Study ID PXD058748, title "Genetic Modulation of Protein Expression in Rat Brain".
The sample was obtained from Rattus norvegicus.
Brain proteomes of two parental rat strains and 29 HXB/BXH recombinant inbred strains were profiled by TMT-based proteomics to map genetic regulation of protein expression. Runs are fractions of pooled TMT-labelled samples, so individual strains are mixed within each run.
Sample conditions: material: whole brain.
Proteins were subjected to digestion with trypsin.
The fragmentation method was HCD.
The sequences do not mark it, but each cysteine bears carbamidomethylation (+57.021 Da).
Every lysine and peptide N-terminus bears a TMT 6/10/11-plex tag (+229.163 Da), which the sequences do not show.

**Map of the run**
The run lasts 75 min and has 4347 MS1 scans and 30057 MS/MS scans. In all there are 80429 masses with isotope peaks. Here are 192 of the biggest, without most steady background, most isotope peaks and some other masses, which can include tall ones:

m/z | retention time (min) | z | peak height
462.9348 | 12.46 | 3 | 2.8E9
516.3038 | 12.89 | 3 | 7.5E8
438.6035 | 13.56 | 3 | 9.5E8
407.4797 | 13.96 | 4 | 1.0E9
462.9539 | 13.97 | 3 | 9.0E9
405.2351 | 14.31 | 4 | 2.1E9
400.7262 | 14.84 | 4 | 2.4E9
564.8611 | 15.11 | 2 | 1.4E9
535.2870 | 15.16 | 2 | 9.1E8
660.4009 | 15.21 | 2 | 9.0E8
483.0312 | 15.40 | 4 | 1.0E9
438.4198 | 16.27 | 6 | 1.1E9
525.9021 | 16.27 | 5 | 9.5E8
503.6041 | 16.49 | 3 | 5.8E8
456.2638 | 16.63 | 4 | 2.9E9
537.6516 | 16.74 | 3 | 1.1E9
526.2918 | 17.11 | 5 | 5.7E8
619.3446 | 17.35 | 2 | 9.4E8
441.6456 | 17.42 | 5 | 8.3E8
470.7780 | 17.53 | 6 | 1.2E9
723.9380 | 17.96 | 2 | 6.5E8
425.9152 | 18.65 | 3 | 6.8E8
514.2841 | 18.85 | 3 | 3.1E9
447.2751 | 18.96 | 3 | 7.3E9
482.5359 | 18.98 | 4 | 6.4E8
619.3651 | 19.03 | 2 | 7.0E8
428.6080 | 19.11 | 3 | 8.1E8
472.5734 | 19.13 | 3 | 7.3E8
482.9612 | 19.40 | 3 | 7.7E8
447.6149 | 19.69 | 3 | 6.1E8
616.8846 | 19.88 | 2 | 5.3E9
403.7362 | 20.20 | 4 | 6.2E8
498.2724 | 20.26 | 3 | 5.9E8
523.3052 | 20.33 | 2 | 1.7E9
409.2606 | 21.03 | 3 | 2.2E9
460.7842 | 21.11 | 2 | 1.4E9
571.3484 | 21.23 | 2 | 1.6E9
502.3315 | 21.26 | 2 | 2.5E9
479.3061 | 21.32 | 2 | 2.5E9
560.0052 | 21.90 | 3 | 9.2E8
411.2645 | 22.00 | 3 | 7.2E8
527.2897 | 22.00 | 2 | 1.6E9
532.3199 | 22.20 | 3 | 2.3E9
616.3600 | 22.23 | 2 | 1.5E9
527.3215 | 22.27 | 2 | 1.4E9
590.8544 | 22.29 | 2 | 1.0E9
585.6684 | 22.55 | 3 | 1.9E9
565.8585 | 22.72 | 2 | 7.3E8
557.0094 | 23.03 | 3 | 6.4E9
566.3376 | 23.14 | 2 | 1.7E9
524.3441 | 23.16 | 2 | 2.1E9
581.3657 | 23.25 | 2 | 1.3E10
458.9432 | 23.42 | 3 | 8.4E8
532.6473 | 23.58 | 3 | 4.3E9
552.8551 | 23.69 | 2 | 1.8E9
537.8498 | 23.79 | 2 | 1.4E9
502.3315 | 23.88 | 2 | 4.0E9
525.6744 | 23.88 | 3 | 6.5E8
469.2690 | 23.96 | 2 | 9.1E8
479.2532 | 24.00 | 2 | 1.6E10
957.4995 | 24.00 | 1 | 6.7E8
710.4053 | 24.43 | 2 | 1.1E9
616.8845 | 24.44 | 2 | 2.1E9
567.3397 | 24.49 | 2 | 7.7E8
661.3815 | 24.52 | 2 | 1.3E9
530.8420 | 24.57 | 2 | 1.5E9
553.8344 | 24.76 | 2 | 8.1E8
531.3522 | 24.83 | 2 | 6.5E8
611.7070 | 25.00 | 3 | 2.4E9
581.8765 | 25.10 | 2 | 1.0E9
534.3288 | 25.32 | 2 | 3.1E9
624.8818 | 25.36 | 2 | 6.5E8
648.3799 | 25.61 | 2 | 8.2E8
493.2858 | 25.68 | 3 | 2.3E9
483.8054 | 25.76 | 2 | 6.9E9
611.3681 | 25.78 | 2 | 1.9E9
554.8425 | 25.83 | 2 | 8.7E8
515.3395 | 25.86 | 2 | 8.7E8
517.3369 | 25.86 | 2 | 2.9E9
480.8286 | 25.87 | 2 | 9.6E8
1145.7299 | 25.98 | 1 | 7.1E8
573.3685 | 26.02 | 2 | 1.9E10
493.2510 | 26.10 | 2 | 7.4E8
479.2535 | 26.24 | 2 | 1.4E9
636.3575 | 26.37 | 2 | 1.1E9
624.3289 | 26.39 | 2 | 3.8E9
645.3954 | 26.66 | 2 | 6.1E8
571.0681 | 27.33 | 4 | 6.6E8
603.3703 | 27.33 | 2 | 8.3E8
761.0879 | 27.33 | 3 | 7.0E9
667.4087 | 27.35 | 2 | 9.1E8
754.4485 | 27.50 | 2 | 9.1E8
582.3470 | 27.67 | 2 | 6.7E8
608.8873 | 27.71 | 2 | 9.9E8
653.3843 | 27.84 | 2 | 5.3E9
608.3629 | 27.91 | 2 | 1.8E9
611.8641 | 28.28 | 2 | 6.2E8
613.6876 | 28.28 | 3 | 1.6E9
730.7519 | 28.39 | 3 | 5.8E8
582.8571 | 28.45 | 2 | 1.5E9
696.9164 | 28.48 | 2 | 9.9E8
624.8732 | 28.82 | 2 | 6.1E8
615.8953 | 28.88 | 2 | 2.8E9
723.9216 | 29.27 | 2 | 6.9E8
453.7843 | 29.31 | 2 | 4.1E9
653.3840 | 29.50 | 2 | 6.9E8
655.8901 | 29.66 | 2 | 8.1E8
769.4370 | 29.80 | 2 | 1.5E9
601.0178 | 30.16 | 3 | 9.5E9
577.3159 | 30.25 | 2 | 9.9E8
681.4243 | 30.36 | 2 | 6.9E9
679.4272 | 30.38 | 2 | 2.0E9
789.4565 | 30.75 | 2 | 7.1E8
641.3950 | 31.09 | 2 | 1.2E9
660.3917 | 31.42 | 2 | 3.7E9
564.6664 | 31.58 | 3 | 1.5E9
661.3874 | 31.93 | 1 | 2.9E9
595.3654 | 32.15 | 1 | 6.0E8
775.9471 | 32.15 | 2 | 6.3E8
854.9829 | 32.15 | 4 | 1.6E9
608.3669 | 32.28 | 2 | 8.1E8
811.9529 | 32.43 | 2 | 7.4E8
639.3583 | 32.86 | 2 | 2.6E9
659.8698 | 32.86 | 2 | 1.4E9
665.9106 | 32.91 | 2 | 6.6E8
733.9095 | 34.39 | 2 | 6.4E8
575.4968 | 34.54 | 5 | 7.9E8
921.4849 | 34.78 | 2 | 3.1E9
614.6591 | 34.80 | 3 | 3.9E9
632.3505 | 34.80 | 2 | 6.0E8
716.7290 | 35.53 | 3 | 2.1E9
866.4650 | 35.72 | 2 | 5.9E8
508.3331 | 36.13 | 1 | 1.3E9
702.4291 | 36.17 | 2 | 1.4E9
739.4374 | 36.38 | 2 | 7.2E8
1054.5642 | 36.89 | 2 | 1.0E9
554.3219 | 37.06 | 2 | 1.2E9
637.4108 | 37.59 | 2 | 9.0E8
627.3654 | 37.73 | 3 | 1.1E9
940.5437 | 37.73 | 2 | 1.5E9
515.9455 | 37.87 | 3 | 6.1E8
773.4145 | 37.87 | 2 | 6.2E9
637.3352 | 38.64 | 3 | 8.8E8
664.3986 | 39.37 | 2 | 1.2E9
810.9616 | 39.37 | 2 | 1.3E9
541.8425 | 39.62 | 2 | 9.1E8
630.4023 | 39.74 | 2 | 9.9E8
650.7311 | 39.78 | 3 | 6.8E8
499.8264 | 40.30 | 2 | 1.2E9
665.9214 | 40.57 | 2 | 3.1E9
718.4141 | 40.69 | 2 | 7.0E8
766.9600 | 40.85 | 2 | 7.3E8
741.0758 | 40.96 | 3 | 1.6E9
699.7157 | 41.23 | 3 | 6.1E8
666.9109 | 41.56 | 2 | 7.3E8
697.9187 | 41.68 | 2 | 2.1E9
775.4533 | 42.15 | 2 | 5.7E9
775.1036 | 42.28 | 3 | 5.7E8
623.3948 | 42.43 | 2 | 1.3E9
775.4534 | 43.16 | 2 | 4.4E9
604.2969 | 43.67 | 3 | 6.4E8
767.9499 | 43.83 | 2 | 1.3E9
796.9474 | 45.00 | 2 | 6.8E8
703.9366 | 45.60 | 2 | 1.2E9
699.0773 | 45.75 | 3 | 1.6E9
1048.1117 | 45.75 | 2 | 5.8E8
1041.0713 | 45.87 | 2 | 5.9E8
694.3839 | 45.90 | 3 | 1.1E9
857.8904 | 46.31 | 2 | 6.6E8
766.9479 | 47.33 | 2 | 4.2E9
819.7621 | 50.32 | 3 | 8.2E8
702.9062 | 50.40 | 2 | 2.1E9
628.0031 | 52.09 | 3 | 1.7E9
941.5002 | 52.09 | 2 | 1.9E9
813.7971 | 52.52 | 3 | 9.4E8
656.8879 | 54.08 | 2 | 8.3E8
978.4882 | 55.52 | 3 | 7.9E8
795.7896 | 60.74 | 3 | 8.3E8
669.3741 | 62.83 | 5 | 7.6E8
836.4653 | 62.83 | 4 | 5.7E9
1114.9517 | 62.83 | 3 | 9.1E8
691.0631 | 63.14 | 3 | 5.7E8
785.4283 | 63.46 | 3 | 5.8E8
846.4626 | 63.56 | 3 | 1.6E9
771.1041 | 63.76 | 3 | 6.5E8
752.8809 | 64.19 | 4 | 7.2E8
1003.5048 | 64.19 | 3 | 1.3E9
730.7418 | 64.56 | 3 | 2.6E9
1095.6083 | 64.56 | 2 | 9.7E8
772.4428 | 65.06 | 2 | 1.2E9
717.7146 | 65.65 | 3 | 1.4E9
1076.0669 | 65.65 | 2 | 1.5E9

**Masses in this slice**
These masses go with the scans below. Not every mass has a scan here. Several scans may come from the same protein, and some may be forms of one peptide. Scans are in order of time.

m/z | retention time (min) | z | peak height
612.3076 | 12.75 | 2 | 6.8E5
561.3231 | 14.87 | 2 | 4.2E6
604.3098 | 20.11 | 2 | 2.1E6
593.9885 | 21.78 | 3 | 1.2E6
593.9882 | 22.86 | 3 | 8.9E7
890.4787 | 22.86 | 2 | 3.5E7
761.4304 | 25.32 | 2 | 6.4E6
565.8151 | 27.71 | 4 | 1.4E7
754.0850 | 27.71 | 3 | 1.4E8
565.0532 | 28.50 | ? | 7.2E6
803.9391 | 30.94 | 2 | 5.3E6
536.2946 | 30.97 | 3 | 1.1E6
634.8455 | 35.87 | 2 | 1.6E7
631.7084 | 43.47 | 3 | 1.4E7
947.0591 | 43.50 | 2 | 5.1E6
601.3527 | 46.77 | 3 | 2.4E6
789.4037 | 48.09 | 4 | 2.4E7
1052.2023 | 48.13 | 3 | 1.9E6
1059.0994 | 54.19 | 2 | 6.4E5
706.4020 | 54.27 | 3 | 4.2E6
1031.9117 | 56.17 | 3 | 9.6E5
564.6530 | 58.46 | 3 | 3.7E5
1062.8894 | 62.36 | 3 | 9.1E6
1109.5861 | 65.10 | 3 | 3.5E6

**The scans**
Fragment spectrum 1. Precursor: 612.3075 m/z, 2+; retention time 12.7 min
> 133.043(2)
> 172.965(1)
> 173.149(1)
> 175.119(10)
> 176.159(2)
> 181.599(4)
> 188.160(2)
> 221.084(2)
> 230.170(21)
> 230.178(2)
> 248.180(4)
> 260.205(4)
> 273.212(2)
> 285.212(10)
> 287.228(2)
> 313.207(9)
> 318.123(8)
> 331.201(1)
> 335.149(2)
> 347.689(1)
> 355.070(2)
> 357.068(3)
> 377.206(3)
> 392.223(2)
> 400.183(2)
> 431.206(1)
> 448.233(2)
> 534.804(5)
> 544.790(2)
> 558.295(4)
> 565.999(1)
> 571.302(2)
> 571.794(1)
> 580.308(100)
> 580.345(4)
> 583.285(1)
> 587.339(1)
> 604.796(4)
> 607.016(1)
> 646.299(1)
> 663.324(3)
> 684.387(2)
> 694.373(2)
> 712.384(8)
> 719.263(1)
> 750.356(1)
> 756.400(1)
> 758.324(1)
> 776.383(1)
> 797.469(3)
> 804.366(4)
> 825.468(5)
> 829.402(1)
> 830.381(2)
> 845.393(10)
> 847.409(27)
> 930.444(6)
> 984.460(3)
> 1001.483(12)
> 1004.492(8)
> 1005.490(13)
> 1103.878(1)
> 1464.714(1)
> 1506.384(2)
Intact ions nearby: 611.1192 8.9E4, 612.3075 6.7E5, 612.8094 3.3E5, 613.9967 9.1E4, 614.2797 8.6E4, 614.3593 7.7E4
What each peak is:
175.119 → y1 +R
335.149 → y2 +C
448.233 → y3 +L
663.324 → y5 +NT
750.356 → y6 +S
847.409 → y7 +P
377.206 → b1 +M(ox)
776.383 → b5
318.123 → y2-NH3
431.206 → y3-NH3
646.299 → y5-NH3
829.402 → y7-H2O
830.381 → y7-NH3
712.384 → b5-CH4SO
825.468 → b6-CH4SO
580.308 → precursor-CH4SO++
133.043 → C(cam) immonium
230.170 → whole tag
Peptide: M(ox)PSNTLCR [0.99]
Protein: GRB2-associated-binding protein 2 (Gab2, Q9EQH1)

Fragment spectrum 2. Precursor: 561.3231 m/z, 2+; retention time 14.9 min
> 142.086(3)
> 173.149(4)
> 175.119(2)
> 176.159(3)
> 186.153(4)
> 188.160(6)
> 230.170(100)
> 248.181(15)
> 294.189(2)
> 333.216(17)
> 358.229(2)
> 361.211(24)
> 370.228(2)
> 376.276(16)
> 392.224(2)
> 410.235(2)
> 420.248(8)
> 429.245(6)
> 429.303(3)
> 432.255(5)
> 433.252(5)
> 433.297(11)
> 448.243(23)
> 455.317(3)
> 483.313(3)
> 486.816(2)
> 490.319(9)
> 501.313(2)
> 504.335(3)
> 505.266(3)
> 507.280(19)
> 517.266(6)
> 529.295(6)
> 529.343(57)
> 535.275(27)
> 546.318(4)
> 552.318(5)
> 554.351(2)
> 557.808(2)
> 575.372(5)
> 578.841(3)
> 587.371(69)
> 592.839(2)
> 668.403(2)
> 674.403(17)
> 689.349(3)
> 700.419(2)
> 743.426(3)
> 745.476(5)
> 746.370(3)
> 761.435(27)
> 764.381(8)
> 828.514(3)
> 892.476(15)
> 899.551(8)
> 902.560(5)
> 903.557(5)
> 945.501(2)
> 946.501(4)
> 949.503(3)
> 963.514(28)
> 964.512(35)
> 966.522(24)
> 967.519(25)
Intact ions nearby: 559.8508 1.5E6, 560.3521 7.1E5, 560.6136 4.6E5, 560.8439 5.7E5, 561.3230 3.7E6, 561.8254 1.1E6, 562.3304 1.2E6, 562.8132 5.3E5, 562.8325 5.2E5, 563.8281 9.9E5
What each peak is:
376.276 → y1 +K
433.297 → y2 +G
490.319 → y3 +G
587.371 → y4 +P
294.189 → y4++
674.403 → y5 +S
761.435 → y6 +S
361.211 → b1 +M
448.243 → b2 +S
535.275 → b3 +S
689.349 → b5 +PG
746.370 → b6 +G
743.426 → y6-H2O
517.266 → b3-H2O
333.216 → a1
420.248 → a2
507.280 → a3
552.318 → precursor-H2O++
230.170 → whole tag
Peptide: MSSPGGK [0.99]
Protein: Ras association (RalGDS/AF-6) and pleckstrin homology domains 1 (Raph1, A0A8I6A272)

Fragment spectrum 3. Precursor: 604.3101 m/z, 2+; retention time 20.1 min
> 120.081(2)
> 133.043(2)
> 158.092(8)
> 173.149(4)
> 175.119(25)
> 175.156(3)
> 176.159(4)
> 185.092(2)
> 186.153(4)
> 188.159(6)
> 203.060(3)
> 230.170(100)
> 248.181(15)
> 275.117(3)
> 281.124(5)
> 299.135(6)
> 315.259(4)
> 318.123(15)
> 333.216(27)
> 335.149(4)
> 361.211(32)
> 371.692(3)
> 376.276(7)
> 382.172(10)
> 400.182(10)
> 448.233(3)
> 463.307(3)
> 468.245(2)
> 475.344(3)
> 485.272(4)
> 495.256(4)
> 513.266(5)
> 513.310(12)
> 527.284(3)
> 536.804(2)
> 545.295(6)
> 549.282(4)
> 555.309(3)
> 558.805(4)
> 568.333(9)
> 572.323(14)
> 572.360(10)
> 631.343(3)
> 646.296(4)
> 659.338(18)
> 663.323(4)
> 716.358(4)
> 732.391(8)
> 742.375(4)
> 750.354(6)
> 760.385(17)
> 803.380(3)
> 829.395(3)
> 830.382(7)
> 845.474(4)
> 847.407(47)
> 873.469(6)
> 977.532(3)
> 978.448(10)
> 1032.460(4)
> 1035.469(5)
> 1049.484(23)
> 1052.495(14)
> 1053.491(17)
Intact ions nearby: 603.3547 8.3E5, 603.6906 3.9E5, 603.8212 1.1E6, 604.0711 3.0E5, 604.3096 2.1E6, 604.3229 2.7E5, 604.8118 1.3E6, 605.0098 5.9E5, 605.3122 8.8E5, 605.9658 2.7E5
Against scan 1, the neutral mass is about 15.99 Da lighter. The peaks in common include scan 1's y1, y2, y3, y5, y6 and y7. Moved by the same mass: scan 1's b1 to 361.211, b5 to 760.385.
What each peak is:
175.119 → y1 +R
335.149 → y2 +C
448.233 → y3 +L
549.282 → y4 +T
663.323 → y5 +N
750.354 → y6 +S
847.407 → y7 +P
361.211 → b1 +M
545.295 → b3 +PS
659.338 → b4 +N
760.385 → b5 +T
873.469 → b6 +L
158.092 → y1-NH3
318.123 → y2-NH3
646.296 → y5-NH3
829.395 → y7-H2O
830.382 → y7-NH3
527.284 → b3-H2O
742.375 → b5-H2O
333.216 → a1
631.343 → a4
732.391 → a5
845.474 → a6
185.092 → int PS
281.124 → int PSN-H2O
299.135 → int PSN
400.182 → int PSNT
513.266 → int PSNTL
133.043 → C(cam) immonium
230.170 → whole tag
Peptide: MPSNTLCR [0.99]
Protein: GRB2-associated-binding protein 2 (Gab2, Q9EQH1)

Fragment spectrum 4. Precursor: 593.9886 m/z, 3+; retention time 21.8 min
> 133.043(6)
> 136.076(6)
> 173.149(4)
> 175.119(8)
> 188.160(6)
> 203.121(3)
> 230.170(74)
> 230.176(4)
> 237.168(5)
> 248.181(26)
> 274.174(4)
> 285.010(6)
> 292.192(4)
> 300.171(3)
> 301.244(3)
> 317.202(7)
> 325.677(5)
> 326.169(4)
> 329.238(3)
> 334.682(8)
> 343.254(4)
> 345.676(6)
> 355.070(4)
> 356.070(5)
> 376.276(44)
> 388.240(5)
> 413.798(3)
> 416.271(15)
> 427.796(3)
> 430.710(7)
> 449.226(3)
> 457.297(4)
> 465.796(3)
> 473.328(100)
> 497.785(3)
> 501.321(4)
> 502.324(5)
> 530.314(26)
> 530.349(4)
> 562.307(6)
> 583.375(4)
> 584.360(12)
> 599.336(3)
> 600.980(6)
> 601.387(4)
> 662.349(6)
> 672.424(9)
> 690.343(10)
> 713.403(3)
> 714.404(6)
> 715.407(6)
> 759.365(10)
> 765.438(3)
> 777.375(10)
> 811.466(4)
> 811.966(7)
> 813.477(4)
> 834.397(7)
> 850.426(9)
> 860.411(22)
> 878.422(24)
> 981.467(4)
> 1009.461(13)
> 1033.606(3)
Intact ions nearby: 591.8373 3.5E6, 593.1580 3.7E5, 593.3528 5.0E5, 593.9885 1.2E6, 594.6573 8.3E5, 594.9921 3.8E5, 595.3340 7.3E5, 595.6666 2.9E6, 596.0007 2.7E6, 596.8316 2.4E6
What each peak is:
376.276 → y1 +K
473.328 → y2 +P
237.168 → y2++
601.387 → y3 +Q
672.424 → y4 +A
317.202 → b1 +S
416.271 → b2 +V
530.314 → b3 +N
690.343 → b4 +C
777.375 → b5 +S
878.422 → b6 +T
1009.461 → b7 +M
583.375 → y3-H2O
584.360 → y3-NH3
759.365 → b5-H2O
860.411 → b6-H2O
502.324 → a3
662.349 → a4
850.426 → a6
981.467 → a7
133.043 → C(cam) immonium
230.170 → whole tag
Peptide: SVNCSTMVAQPK [0.99]
Protein: Septin (Septin7, A2VCW8)

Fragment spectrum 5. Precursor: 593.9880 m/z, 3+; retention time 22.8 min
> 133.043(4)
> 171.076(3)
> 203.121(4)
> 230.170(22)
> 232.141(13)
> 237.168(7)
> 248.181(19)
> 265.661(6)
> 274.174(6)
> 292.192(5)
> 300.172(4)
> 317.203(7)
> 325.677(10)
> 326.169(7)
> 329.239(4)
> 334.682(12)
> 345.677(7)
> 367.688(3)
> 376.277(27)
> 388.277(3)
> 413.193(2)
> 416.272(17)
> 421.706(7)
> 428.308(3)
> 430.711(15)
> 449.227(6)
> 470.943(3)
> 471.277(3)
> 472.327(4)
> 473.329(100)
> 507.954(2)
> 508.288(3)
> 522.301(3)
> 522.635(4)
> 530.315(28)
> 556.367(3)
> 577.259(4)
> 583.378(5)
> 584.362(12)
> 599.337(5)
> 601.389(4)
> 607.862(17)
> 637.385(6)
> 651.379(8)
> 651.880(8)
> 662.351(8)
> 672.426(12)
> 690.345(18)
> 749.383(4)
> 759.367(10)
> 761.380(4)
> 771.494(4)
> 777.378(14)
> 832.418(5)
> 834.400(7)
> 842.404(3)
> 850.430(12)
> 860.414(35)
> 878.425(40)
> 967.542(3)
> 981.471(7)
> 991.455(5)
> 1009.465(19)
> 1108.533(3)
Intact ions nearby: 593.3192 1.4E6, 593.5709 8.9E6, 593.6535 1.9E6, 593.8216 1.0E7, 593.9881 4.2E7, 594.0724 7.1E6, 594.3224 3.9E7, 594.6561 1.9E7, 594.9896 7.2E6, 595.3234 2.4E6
Same precursor as scan 4. Recurring here: scan 4's b5, b6, b7, y1, y2, y2++, y3 and y4.
What each peak is:
376.277 → y1 +K
473.329 → y2 +P
237.168 → y2++
601.389 → y3 +Q
672.426 → y4 +A
771.494 → y5 +V
317.203 → b1 +S
416.272 → b2 +V
530.315 → b3 +N
690.345 → b4 +C
777.378 → b5 +S
878.425 → b6 +T
1009.465 → b7 +M
1108.533 → b8 +V
583.378 → y3-H2O
584.362 → y3-NH3
759.367 → b5-H2O
860.414 → b6-H2O
991.455 → b7-H2O
388.277 → a2
662.351 → a4
749.383 → a5
850.430 → a6
981.471 → a7
133.043 → C(cam) immonium
230.170 → whole tag
Peptide: SVNCSTMVAQPK [0.99]
Protein: Septin (Septin7, A2VCW8)

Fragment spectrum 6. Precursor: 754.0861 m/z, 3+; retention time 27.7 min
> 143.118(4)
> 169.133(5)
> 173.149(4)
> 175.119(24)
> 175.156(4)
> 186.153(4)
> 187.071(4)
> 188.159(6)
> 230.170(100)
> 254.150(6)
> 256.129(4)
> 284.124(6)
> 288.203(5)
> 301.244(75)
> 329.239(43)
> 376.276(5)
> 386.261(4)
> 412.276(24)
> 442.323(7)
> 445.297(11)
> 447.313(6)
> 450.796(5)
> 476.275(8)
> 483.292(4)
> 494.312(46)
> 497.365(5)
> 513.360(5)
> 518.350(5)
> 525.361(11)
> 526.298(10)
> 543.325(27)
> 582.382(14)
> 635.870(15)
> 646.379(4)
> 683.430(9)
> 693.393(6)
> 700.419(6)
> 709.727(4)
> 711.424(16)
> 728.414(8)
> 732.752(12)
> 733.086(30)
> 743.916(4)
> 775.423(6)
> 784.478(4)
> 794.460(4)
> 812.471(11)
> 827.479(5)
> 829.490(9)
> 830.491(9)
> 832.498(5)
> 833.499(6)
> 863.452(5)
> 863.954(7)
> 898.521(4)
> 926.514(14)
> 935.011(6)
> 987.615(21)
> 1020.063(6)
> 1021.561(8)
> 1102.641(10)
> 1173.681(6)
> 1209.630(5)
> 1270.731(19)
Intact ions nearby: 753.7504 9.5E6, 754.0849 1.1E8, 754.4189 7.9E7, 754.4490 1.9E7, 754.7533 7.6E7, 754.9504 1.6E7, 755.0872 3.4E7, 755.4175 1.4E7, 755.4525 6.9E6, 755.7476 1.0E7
What each peak is:
175.119 → y1 +R
288.203 → y2 +I
543.325 → y5 +PGT
450.796 → y6++ +K
987.615 → y7 +S
494.312 → y7++
1102.641 → y8 +D
1173.681 → y9 +A
1270.731 → y10 +P
635.870 → y10++
329.239 → b1 +V
476.275 → b2 +M(ox)
646.379 → b4 +LG
775.423 → b5 +E
526.298 → y5-NH3
412.276 → b2-CH4SO
525.361 → b3-CH4SO
582.382 → b4-CH4SO
711.424 → b5-CH4SO
812.471 → b6-CH4SO
926.514 → b7-CH4SO
1209.630 → b10-CH4SO
301.244 → a1
732.752 → precursor-CH4SO+++
187.071 → int GE
256.129 → int PGT
284.124 → int PAD
445.297 → int SK
728.414 → int PADSK
230.170 → whole tag
733.086 → precursor-CH4SO+++ 13C
Peptide: VM(ox)LGETNPADSKPGTIR [0.99]
Protein: Nucleoside diphosphate kinase B (Nme2, P19804) (or a close relative)

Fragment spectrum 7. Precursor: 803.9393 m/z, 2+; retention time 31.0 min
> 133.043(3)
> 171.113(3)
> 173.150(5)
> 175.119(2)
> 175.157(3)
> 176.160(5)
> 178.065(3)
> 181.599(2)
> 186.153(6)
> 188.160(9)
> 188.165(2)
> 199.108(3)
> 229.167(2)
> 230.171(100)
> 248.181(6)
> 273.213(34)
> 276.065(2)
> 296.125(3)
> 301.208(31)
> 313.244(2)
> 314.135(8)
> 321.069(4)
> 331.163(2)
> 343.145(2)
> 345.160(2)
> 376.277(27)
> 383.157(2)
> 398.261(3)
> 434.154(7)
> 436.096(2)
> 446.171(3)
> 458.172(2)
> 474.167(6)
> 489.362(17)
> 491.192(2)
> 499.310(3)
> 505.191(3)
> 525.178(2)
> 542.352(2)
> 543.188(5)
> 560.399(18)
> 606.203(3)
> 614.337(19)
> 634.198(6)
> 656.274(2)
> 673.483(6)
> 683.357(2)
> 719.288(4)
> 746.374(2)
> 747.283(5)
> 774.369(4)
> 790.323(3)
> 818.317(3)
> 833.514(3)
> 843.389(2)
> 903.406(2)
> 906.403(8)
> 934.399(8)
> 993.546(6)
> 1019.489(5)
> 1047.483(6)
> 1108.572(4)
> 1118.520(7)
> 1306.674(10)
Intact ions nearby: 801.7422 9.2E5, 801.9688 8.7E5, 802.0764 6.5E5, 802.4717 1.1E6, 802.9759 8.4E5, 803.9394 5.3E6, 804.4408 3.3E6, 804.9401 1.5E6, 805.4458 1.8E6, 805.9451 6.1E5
What each peak is:
376.277 → y1 +K
489.362 → y2 +L
560.399 → y3 +A
673.483 → y4 +L
833.514 → y5 +C
993.546 → y6 +C
1108.572 → y7 +D
1306.674 → y9 +PT
301.208 → b1 +A
398.261 → b2 +P
499.310 → b3 +T
614.337 → b4 +D
774.369 → b5 +C
934.399 → b6 +C
1047.483 → b7 +L
1118.520 → b8 +A
273.213 → a1
746.374 → a5
906.403 → a6
1019.489 → a7
171.113 → int PT-CO
199.108 → int PT
276.065 → int DC
296.125 → int PTD-H2O
314.135 → int PTD
321.069 → int CC
345.160 → int CLA
434.154 → int CCL
436.096 → int DCC
474.167 → int PTDC
505.191 → int CCLA
634.198 → int PTDCC
747.283 → int PTDCCL
133.043 → C(cam) immonium
230.171 → whole tag
Peptide: APTDCCLALK [0.99]
Protein: Ras association (RalGDS/AF-6) and pleckstrin homology domains 1 (Raph1, A0A8I6A272)

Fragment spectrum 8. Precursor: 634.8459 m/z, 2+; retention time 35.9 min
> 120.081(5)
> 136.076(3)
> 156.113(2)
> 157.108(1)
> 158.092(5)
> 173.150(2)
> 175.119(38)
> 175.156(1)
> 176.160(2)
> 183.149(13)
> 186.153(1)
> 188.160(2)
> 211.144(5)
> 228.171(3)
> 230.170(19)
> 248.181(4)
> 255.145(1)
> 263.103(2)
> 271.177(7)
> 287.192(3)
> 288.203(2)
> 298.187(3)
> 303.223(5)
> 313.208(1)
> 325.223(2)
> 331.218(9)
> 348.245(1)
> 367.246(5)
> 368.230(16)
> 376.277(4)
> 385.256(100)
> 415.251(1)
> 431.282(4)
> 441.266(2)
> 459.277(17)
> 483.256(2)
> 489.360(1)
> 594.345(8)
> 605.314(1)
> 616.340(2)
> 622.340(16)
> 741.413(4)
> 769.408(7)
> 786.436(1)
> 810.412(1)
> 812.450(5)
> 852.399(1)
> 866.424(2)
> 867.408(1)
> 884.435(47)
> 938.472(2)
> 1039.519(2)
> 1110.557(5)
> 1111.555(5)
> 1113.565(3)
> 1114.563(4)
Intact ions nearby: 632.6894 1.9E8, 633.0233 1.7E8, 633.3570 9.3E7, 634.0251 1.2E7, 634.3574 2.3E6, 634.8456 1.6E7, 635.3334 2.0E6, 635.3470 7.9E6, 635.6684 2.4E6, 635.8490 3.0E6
What each peak is:
175.119 → y1 +R
288.203 → y2 +L
385.256 → y3 +P
810.412 → y6 +YFD
938.472 → y7 +Q
331.218 → b1 +T
459.277 → b2 +Q
622.340 → b3 +Y
769.408 → b4 +F
884.435 → b5 +D
157.108 → y1-H2O
158.092 → y1-NH3
271.177 → y2-NH3
367.246 → y3-H2O
368.230 → y3-NH3
483.256 → y4-NH3
441.266 → b2-H2O
605.314 → b3-NH3
866.424 → b5-H2O
867.408 → b5-NH3
303.223 → a1
431.282 → a2
594.345 → a3
741.413 → a4
183.149 → int PL-CO
211.144 → int PL
263.103 → int FD
120.081 → F immonium
136.076 → Y immonium
230.170 → whole tag
Peptide: TQYFDPLR [0.99]
Protein: Potassium voltage-gated channel subfamily A member 4 (Kcna4, P15385)

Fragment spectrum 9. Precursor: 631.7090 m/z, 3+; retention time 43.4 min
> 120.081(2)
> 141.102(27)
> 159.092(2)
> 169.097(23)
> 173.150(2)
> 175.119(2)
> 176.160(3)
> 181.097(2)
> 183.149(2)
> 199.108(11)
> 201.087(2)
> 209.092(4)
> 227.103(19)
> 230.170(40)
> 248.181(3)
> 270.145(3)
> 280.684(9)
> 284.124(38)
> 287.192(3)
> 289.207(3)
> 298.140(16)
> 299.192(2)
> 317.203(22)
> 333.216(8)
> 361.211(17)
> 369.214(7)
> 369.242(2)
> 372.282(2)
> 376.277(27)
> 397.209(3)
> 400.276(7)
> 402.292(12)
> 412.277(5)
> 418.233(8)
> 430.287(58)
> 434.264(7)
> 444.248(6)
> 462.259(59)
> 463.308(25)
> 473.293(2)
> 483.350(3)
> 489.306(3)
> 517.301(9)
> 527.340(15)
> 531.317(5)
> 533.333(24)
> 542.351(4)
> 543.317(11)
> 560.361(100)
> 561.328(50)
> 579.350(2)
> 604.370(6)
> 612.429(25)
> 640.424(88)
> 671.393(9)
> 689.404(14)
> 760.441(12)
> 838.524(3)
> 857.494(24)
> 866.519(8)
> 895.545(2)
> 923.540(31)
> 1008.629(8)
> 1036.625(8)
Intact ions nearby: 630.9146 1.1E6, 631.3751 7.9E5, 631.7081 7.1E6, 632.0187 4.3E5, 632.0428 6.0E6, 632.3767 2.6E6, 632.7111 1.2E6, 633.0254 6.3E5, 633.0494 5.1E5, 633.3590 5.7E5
What each peak is:
376.277 → y1 +K
463.308 → y2 +S
560.361 → y3 +P
280.684 → y3++
689.404 → y4 +E
760.441 → y5 +A
857.494 → y6 +P
317.203 → b1 +S
430.287 → b2 +L
527.340 → b3 +P
640.424 → b4 +L
866.519 → b6 +PE
923.540 → b7 +G
1036.625 → b8 +L
542.351 → y3-H2O
671.393 → y4-H2O
412.277 → b2-H2O
289.207 → a1
402.292 → a2
612.429 → a4
838.524 → a6
895.545 → a7
1008.629 → a8
141.102 → int PA-CO
169.097 → int PA
199.108 → int PE-CO
201.087 → int AE
209.092 → int PE-H2O
227.103 → int PE
284.124 → int PEG
298.140 → int PAE
397.209 → int LPEG
230.170 → whole tag
Peptide: SLPLPEGLPAEPSK [0.99]
Protein: Proline-rich transmembrane protein 3 (Prrt3, D3ZWQ0)

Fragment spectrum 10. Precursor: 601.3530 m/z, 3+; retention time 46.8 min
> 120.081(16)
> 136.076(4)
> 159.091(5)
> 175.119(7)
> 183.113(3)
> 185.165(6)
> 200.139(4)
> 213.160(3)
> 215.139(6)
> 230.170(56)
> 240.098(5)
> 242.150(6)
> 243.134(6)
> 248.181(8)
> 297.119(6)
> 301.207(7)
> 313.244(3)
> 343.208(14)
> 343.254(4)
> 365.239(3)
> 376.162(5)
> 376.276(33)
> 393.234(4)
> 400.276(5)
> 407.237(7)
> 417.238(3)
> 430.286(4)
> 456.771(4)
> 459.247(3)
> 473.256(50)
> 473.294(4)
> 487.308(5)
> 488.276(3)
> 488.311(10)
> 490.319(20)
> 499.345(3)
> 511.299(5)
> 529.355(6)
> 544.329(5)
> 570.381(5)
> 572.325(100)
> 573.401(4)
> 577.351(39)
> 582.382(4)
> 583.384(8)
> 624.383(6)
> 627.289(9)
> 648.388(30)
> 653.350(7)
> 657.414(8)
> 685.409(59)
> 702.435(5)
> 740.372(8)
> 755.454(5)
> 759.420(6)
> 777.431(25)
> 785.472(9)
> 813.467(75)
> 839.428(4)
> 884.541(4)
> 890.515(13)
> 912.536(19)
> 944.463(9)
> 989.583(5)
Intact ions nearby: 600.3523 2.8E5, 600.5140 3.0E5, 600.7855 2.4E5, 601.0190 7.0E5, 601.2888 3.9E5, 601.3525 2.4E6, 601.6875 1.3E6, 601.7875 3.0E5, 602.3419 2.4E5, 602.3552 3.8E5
What each peak is:
376.276 → y1 +K
490.319 → y2 +N
577.351 → y3 +S
648.388 → y4 +A
777.431 → y5 +E
890.515 → y6 +L
989.583 → y7 +V
301.207 → b1 +A
473.256 → b3 +GD
572.325 → b4 +V
685.409 → b5 +I
813.467 → b6 +Q
912.536 → b7 +V
473.294 → y2-NH3
759.420 → y5-H2O
544.329 → a4
657.414 → a5
785.472 → a6
884.541 → a7
185.165 → int VI-CO
213.160 → int VI
215.139 → int LE-CO
242.150 → int IQ
243.134 → int LE
230.170 → whole tag
Peptide: AGDVIQVLEASNK [0.99]
Protein: Spermatogenesis associated 13 (Spata13, A0A8I6ACW7)

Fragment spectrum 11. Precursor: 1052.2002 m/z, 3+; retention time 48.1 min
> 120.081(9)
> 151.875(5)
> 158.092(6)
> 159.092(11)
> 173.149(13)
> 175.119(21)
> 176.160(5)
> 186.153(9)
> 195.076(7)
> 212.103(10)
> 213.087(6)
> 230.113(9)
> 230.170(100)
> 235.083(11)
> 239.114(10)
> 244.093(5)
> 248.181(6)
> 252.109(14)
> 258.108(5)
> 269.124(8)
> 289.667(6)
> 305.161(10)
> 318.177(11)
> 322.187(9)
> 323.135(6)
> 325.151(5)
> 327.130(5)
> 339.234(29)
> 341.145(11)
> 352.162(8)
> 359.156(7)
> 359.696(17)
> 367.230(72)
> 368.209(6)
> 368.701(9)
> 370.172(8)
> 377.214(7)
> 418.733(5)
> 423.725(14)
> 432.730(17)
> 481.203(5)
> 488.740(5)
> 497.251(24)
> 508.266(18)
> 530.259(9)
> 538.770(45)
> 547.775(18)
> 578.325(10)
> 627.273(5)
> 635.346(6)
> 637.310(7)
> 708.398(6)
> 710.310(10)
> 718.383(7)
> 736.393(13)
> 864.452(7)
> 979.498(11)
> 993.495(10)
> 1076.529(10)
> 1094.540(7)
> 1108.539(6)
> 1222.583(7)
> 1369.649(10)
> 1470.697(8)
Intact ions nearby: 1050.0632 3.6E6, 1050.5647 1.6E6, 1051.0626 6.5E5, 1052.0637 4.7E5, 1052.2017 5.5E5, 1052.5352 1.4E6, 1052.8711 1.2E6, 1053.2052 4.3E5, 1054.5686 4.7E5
What each peak is:
175.119 → y1 +R
322.187 → y2 +F
508.266 → y3 +W
637.310 → y4 +E
979.498 → y7 +TQI
1108.539 → y8 +E
1222.583 → y9 +N
1369.649 → y10 +F
1470.697 → y11 +T
367.230 → b1 +H
578.325 → b3 +PN
289.667 → b3++
635.346 → b4 +G
318.177 → b4++
736.393 → b5 +T
368.701 → b5++
864.452 → b6 +Q
432.730 → b6++
993.495 → b7 +E
497.251 → b7++
1094.540 → b8 +T
547.775 → b8++
158.092 → y1-NH3
305.161 → y2-NH3
718.383 → b5-H2O
359.696 → b5-H2O++
423.725 → b6-H2O++
488.740 → b7-NH3++
1076.529 → b8-H2O
538.770 → b8-H2O++
708.398 → b11-H2O++
339.234 → a1
212.103 → int PN
230.113 → int TQ
239.114 → int HT
244.093 → int NE
252.109 → int NH
258.108 → int QE
269.124 → int PNG
341.145 → int TQE-H2O
359.156 → int TQE
370.172 → int PNGT
627.273 → int PNGTQE
120.081 → F immonium
159.092 → W immonium
230.170 → whole tag
Peptide: HPNGTQETILLNHTFNETQIEWFR [0.99]
Protein: Aconitate hydratase, mitochondrial (Aco2, Q9ER34)

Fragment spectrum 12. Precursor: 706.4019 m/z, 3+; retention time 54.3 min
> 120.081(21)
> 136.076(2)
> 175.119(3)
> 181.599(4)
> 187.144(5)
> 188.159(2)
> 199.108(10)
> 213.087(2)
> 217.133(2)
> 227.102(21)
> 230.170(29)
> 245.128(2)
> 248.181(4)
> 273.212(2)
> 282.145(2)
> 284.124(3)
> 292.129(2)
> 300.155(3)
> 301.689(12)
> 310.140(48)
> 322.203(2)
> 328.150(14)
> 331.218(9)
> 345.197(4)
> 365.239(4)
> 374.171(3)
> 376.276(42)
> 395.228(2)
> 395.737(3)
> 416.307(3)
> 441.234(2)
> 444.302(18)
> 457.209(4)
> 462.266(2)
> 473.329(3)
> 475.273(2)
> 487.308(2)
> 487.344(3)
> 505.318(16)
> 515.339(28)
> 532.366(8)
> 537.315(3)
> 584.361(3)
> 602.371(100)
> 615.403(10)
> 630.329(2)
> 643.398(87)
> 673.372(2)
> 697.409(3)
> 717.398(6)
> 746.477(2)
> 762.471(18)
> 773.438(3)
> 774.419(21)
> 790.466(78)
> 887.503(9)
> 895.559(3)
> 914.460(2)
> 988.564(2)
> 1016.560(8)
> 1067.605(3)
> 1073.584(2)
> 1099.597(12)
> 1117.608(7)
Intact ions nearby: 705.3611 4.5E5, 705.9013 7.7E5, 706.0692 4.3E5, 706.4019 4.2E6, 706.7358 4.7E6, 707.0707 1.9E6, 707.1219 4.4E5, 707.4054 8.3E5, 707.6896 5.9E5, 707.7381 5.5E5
What each peak is:
376.276 → y1 +K
505.318 → y2 +E
602.371 → y3 +P
301.689 → y3++
717.398 → y4 +D
774.419 → y5 +G
331.218 → b1 +T
444.302 → b2 +L
515.339 → b3 +A
643.398 → b4 +Q
790.466 → b5 +F
1016.560 → b7 +PE
1117.608 → b8 +T
487.308 → y2-H2O
584.361 → y3-H2O
773.438 → b5-NH3
1099.597 → b8-H2O
416.307 → a2
487.344 → a3
615.403 → a4
762.471 → a5
988.564 → a7
199.108 → int PE-CO
213.087 → int DP
217.133 → int FP-CO
227.102 → int PE
245.128 → int FP
310.140 → int PET-H2O
328.150 → int PET
374.171 → int FPE
441.234 → int PETL
120.081 → F immonium
230.170 → whole tag
Peptide: TLAQFPETLLGDPEK [0.99]
Protein: Potassium voltage-gated channel subfamily A member 4 (Kcna4, P15385)

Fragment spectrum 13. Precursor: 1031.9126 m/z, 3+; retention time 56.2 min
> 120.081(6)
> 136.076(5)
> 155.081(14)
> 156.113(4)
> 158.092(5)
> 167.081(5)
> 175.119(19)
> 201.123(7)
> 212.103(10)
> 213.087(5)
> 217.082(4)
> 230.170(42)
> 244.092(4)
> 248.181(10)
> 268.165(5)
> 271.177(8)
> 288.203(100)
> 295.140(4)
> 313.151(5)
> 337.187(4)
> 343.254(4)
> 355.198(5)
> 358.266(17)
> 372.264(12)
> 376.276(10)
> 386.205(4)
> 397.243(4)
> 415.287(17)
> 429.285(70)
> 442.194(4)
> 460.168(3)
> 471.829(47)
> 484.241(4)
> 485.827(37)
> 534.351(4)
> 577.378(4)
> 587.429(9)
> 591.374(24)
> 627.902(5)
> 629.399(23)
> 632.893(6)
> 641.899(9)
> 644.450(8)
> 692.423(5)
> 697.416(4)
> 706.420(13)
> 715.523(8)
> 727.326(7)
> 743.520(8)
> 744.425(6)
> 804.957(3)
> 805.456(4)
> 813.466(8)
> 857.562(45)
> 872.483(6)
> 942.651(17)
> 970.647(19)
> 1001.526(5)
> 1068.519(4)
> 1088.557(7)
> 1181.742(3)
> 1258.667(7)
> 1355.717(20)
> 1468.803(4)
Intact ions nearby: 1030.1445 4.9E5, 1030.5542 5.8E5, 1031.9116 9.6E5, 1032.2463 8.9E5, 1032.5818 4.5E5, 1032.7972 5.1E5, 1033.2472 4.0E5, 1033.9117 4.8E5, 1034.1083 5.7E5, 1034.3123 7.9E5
What each peak is:
175.119 → y1 +R
288.203 → y2 +L
629.399 → y5 +LLD
744.425 → y6 +D
872.483 → y7 +Q
1001.526 → y8 +E
1088.557 → y9 +S
1258.667 → y11 +GL
1355.717 → y12 +P
1468.803 → y13 +L
587.429 → b1 +K
644.450 → b2 +G
743.520 → b3 +V
372.264 → b3++
857.562 → b4 +N
429.285 → b4++
970.647 → b5 +L
485.827 → b5++
534.351 → b6++ +P
1181.742 → b7 +N
591.374 → b7++
641.899 → b8++ +T
706.420 → b9++ +E
813.466 → b11++ +VD
158.092 → y1-NH3
271.177 → y2-NH3
386.205 → y3-NH3
632.893 → b8-H2O++
697.416 → b9-H2O++
804.957 → b11-NH3++
715.523 → a3
942.651 → a5
155.081 → int PG
201.123 → int LS
212.103 → int PN
217.082 → int SE
244.092 → int QD
268.165 → int LPG
295.140 → int PNT-H2O
313.151 → int PNT
355.198 → int PGLS
442.194 → int PNTE
460.168 → int SEQD
484.241 → int PGLSE
230.170 → whole tag
805.456 → b11-NH3++ 13C
Peptide: KGVNLPNTEVDLPGLSEQDLLDLR [0.99]
Protein: Pyruvate kinase PKLR (Pklr, P12928)

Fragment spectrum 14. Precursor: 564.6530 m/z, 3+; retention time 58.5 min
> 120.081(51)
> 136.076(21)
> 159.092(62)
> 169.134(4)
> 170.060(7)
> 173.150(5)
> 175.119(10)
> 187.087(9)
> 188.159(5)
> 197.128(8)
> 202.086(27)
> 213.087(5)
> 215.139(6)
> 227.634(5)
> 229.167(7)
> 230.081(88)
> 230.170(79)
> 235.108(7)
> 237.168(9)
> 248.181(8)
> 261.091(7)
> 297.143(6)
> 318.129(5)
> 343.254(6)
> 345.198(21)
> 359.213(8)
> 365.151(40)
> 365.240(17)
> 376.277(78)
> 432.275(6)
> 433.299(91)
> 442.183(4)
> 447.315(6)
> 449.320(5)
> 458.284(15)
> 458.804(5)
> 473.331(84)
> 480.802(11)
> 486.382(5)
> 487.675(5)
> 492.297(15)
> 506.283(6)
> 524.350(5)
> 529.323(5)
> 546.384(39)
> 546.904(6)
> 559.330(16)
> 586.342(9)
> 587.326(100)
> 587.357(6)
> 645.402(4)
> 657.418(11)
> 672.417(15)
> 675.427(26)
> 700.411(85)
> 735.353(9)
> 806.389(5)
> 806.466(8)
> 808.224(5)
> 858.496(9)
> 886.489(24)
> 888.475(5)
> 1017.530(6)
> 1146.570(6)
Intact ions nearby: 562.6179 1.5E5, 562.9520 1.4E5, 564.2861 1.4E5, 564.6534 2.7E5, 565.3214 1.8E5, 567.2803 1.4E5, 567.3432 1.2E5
What each peak is:
376.277 → y1 +K
433.299 → y2 +G
546.384 → y3 +L
675.427 → y4 +E
806.466 → y5 +M
345.198 → b1 +D
458.284 → b2 +L
587.326 → b3 +E
700.411 → b4 +I
886.489 → b5 +W
1017.530 → b6 +M
1146.570 → b7 +E
657.418 → y4-H2O
559.330 → a3
672.417 → a4
858.496 → a5
261.091 → int ME
318.129 → int WM
159.092 → W immonium
230.170 → whole tag
Peptide: DLEIWMELGK [0.99]
Protein: Extracellular superoxide dismutase [Cu-Zn] (Sod3, Q08420)

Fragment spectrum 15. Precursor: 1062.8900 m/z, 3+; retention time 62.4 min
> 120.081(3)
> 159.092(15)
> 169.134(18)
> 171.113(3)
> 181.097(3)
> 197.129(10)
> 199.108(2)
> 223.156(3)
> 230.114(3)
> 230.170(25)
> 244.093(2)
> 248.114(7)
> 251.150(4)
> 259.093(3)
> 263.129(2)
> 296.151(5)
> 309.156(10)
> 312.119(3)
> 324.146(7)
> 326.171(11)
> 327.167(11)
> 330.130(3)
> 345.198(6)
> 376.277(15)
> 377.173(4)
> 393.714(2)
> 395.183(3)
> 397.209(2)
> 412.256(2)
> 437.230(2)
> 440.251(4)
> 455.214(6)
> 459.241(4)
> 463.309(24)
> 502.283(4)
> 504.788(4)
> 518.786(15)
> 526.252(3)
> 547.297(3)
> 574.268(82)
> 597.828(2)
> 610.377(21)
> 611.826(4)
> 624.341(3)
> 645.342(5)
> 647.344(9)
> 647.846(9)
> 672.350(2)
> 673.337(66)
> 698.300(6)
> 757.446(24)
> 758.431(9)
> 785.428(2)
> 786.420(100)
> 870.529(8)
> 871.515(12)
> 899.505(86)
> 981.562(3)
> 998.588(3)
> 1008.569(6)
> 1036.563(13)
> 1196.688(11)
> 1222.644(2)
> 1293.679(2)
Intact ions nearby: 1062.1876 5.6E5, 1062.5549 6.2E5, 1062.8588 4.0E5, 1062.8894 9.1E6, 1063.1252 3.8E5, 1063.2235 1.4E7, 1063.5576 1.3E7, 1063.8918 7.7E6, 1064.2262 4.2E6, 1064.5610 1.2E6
What each peak is:
376.277 → y1 +K
463.309 → y2 +S
610.377 → y3 +F
757.446 → y4 +F
870.529 → y5 +I
998.588 → y6 +Q
1196.688 → y8 +PT
345.198 → b1 +D
459.241 → b2 +N
574.268 → b3 +D
673.337 → b4 +V
786.420 → b5 +L
899.505 → b6 +L
1036.563 → b7 +H
518.786 → b7++
1222.644 → b8 +W
611.826 → b8++
1293.679 → b9 +A
647.344 → b9++
223.156 → y2-H2O++
981.562 → y6-NH3
647.846 → y9-NH3++
645.342 → a4
758.431 → a5
871.515 → a6
1008.569 → a7
169.134 → int PV-CO
171.113 → int PT-CO
181.097 → int PT-H2O
197.129 → int PV
199.108 → int PT
230.114 → int TQ
244.093 → int AGD
251.150 → int LH
259.093 → int EE
296.151 → int HW-CO
309.156 → int PTQ-H2O
312.119 → int EEA-H2O
324.146 → int HW
326.171 → int PVE
327.167 → int PTQ
330.130 → int EEA
395.183 → int HWA
397.209 → int APVE
437.230 → int LHW
440.251 → int PTQI
455.214 → int PVEE
526.252 → int PVEEA
120.081 → F immonium
159.092 → W immonium
230.170 → whole tag
Peptide: DNDVLLHWAPVEEAGDPTQIFFSK [0.99]
Protein: TBC1 domain family member 17 (Tbc1d17, A6JAS9)

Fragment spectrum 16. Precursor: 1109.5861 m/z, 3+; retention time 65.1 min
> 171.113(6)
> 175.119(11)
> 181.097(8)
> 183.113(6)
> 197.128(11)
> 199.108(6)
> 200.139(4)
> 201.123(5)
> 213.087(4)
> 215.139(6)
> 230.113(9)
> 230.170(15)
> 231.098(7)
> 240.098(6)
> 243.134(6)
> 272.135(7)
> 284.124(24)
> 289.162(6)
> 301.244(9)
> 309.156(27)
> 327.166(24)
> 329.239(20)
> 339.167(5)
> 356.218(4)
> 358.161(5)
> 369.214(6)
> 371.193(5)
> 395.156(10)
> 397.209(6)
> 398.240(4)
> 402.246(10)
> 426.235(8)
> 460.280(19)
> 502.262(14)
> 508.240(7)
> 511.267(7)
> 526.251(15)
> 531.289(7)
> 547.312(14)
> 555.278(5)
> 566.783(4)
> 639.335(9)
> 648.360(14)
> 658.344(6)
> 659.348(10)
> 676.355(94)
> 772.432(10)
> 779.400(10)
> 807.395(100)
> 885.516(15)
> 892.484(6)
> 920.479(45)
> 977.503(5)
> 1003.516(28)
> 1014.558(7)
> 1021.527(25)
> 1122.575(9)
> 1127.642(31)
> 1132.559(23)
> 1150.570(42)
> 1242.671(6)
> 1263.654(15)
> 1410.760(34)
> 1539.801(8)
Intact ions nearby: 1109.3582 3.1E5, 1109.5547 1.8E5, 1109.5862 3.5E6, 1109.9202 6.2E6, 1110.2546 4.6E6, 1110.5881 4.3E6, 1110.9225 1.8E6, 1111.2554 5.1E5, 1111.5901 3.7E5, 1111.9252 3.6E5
What each peak is:
175.119 → y1 +R
289.162 → y2 +N
402.246 → y3 +L
531.289 → y4 +E
659.348 → y5 +Q
772.432 → y6 +L
885.516 → y7 +L
1014.558 → y8 +E
1127.642 → y9 +L
1242.671 → y10 +D
1410.760 → y12 +PA
1539.801 → y13 +E
329.239 → b1 +V
460.280 → b2 +M
547.312 → b3 +S
676.355 → b4 +E
807.395 → b5 +M
920.479 → b6 +L
1021.527 → b7 +T
1150.570 → b8 +E
1263.654 → b9 +L
272.135 → y2-NH3
658.344 → b4-H2O
1003.516 → b7-H2O
1132.559 → b8-H2O
301.244 → a1
648.360 → a4
779.400 → a5
892.484 → a6
1122.575 → a8
171.113 → int PT-CO
181.097 → int PT-H2O
197.128 → int VP
199.108 → int PT
213.087 → int TE-H2O
215.139 → int LT
230.113 → int TQ
231.098 → int TE
243.134 → int EL
284.124 → int PAD
309.156 → int PTQ-H2O
327.166 → int PTQ
356.218 → int LEL
358.161 → int DLE
371.193 → int LQE
397.209 → int VEPA
426.235 → int VPTQ
526.251 → int PADLE
555.278 → int PTQVE
639.335 → int PADLEL
230.170 → whole tag
Peptide: VMSEMLTELVPTQVEPADLELLQELNR [0.99]
Protein: Target of myb1 homolog (Chicken), isoform CRA_a (Tom1, A6JY95)

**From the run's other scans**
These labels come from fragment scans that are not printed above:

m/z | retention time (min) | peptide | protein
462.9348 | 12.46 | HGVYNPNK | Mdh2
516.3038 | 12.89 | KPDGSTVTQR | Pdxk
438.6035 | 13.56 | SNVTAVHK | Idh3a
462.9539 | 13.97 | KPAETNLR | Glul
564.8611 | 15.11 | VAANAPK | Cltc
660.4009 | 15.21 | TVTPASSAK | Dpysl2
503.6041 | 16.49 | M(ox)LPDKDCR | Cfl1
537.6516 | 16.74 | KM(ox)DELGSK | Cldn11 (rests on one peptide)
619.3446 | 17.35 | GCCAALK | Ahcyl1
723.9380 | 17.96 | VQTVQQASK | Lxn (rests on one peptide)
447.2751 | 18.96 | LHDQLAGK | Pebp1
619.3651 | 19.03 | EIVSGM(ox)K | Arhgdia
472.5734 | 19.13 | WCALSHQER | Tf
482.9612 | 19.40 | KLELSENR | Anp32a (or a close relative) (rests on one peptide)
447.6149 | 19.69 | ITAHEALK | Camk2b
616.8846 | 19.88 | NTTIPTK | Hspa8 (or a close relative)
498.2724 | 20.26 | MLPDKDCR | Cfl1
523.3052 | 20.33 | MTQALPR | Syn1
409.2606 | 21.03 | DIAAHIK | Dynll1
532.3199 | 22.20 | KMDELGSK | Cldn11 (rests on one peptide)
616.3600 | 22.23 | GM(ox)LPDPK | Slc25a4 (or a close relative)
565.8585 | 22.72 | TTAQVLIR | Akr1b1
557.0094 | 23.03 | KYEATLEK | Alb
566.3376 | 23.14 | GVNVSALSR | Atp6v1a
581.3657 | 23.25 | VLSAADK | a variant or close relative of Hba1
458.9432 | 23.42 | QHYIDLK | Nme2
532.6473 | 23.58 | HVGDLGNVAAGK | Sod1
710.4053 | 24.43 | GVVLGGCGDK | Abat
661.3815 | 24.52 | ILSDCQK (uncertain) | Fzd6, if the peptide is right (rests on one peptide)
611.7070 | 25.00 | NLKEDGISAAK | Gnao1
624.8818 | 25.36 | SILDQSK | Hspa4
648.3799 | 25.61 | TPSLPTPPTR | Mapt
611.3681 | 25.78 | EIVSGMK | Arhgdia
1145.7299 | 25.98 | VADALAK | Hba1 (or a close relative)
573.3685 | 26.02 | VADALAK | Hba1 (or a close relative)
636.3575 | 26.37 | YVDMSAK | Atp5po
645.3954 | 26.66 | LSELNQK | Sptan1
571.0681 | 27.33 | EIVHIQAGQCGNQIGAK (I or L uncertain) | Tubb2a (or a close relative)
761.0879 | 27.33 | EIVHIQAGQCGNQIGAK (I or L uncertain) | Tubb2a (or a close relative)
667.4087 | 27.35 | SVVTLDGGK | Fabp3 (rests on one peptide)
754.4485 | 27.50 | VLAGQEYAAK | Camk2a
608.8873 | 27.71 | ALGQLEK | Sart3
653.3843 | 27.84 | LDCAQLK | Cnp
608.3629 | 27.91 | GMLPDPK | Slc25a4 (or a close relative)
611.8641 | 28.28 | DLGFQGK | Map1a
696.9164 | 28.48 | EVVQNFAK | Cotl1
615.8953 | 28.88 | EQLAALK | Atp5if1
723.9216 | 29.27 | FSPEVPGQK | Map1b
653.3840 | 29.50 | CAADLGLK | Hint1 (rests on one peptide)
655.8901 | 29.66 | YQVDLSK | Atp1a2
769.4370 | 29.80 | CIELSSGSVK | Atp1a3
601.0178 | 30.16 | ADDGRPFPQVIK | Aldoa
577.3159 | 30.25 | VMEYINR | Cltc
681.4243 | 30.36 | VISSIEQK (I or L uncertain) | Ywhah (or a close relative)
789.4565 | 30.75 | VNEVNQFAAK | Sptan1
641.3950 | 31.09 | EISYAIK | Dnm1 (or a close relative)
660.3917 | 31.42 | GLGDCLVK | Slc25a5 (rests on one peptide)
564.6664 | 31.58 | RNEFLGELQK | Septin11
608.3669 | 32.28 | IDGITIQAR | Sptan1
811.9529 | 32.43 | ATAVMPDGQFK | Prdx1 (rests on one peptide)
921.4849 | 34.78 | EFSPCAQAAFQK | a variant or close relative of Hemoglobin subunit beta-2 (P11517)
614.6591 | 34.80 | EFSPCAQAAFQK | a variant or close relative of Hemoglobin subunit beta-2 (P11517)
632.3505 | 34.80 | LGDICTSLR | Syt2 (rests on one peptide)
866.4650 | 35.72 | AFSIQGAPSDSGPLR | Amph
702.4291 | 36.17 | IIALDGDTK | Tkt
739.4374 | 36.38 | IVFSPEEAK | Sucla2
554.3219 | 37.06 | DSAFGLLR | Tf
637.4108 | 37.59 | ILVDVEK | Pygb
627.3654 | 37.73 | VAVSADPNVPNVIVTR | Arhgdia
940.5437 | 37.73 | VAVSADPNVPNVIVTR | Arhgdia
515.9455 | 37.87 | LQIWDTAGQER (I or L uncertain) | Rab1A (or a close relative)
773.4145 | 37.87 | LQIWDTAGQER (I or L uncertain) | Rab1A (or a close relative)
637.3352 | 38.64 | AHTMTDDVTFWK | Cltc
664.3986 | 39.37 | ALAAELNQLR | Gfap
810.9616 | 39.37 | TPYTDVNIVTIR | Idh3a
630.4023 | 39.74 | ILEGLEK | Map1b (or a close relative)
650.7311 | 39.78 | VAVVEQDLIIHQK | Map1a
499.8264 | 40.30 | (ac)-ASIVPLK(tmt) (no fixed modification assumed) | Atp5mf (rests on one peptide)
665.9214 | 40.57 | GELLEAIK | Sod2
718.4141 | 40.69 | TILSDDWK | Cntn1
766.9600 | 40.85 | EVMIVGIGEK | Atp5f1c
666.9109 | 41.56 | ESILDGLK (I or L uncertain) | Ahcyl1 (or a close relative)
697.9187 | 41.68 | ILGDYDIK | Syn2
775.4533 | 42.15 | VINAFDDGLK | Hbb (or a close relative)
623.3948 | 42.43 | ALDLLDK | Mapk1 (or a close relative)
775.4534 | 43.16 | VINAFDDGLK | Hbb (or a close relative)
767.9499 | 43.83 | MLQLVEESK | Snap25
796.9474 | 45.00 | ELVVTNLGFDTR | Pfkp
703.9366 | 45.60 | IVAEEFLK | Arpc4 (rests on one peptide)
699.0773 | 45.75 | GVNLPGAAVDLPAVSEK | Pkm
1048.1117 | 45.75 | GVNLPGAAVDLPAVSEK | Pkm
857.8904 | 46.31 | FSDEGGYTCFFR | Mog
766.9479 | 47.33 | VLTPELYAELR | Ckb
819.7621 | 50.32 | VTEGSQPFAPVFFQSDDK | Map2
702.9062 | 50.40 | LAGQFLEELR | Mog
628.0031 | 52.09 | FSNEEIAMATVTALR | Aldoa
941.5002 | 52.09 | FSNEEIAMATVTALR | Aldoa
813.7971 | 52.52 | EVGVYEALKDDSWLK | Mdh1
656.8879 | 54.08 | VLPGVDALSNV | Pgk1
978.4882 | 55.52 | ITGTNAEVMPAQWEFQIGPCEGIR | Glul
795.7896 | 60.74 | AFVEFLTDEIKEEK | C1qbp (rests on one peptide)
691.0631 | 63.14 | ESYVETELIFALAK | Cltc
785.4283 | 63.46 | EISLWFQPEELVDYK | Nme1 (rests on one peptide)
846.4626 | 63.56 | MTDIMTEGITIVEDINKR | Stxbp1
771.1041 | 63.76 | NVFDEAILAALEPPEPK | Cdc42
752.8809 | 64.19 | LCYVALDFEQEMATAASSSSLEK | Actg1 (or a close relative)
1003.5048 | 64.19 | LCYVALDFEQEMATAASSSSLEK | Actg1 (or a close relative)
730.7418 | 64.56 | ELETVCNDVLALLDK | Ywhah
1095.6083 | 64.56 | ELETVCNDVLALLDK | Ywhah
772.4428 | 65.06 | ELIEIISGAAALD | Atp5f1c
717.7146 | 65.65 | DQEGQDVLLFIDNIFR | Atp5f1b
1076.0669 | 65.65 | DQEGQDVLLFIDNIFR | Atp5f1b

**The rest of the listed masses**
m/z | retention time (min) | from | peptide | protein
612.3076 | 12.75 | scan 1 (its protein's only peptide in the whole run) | M(ox)PSNTLCR | Gab2 (rests on one peptide)
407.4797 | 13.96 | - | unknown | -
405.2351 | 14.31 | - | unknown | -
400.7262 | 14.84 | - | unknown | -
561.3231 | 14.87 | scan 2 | MSSPGGK | Raph1
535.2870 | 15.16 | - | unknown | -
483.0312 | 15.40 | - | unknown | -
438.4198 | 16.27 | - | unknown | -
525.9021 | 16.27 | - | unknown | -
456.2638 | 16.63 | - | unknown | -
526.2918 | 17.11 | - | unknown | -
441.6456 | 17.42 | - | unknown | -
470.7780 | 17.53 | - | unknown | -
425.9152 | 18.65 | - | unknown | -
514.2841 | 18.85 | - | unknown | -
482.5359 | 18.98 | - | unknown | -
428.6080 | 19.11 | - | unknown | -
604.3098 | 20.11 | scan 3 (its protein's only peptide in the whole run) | MPSNTLCR | Gab2 (rests on one peptide)
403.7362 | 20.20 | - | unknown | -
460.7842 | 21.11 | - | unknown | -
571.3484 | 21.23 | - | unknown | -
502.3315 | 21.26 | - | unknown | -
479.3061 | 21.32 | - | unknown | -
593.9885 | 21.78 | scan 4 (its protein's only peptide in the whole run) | SVNCSTMVAQPK | Septin7 (rests on one peptide)
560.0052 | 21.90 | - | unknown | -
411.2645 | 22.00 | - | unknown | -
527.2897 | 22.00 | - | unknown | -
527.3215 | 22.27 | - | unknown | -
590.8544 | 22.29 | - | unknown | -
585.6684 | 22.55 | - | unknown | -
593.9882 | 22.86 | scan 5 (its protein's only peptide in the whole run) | SVNCSTMVAQPK | Septin7 (rests on one peptide)
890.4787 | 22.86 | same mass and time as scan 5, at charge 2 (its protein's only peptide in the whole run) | SVNCSTMVAQPK | Septin7 (rests on one peptide)
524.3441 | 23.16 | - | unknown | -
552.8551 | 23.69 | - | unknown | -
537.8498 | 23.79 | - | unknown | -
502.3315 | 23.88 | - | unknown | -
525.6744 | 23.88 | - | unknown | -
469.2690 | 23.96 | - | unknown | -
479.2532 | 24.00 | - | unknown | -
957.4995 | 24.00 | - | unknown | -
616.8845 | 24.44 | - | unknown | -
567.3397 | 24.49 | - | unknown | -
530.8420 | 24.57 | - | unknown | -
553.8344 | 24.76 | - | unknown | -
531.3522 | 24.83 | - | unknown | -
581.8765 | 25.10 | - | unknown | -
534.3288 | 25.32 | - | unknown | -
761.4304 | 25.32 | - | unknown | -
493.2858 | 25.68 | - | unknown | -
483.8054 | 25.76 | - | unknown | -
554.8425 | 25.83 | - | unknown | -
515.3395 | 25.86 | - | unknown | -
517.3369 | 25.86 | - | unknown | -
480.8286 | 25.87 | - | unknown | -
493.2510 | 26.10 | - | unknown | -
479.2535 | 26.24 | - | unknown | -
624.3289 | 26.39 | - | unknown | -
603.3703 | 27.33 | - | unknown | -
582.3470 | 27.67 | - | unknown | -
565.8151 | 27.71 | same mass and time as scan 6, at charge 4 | VM(ox)LGETNPADSKPGTIR | Nme2 (or a close relative)
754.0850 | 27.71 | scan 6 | VM(ox)LGETNPADSKPGTIR | Nme2 (or a close relative)
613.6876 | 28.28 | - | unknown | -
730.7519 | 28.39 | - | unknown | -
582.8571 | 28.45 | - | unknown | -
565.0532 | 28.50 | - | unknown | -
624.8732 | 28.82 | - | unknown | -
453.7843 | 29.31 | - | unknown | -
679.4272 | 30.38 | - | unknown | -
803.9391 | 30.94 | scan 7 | APTDCCLALK | Raph1
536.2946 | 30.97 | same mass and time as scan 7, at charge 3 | APTDCCLALK | Raph1
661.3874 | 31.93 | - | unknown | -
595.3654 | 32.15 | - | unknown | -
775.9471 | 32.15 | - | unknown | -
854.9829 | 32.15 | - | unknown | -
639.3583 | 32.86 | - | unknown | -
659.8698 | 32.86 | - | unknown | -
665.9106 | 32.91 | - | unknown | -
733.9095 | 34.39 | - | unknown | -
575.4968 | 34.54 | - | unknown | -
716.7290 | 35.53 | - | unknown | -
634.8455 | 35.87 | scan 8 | TQYFDPLR | Kcna4
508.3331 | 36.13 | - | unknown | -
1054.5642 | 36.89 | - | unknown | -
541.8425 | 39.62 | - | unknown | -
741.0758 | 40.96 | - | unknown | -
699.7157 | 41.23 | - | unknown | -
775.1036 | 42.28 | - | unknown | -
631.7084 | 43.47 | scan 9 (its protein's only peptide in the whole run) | SLPLPEGLPAEPSK | Prrt3 (rests on one peptide)
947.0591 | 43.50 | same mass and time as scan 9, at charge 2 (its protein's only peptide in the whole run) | SLPLPEGLPAEPSK | Prrt3 (rests on one peptide)
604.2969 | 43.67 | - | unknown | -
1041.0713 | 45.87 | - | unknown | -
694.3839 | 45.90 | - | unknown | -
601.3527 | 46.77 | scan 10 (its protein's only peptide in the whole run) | AGDVIQVLEASNK | Spata13 (rests on one peptide)
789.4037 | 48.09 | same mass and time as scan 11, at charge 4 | HPNGTQETILLNHTFNETQIEWFR | Aco2
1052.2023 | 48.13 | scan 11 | HPNGTQETILLNHTFNETQIEWFR | Aco2
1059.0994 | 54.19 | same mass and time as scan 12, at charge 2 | TLAQFPETLLGDPEK | Kcna4
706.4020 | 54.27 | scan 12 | TLAQFPETLLGDPEK | Kcna4
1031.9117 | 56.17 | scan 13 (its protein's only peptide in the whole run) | KGVNLPNTEVDLPGLSEQDLLDLR | Pklr (rests on one peptide)
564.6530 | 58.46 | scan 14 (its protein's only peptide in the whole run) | DLEIWMELGK | Sod3 (rests on one peptide)
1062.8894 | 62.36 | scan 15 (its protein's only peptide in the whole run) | DNDVLLHWAPVEEAGDPTQIFFSK | Tbc1d17 (rests on one peptide)
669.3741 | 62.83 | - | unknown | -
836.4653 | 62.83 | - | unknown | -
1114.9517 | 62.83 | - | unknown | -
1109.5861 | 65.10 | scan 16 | VMSEMLTELVPTQVEPADLELLQELNR | Tom1

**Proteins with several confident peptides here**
- Scans 2 and 7: 2 peptides of Ras association (RalGDS/AF-6) and pleckstrin homology domains 1 (Raph1, A0A8I6A272). These scans cover residues 515-524 and 1030-1036 of its 1318 residues.
- Scans 8 and 12: 2 peptides of Potassium voltage-gated channel subfamily A member 4 (Kcna4, P15385). These scans cover residues 195-209 and 211-218 of its 655 residues.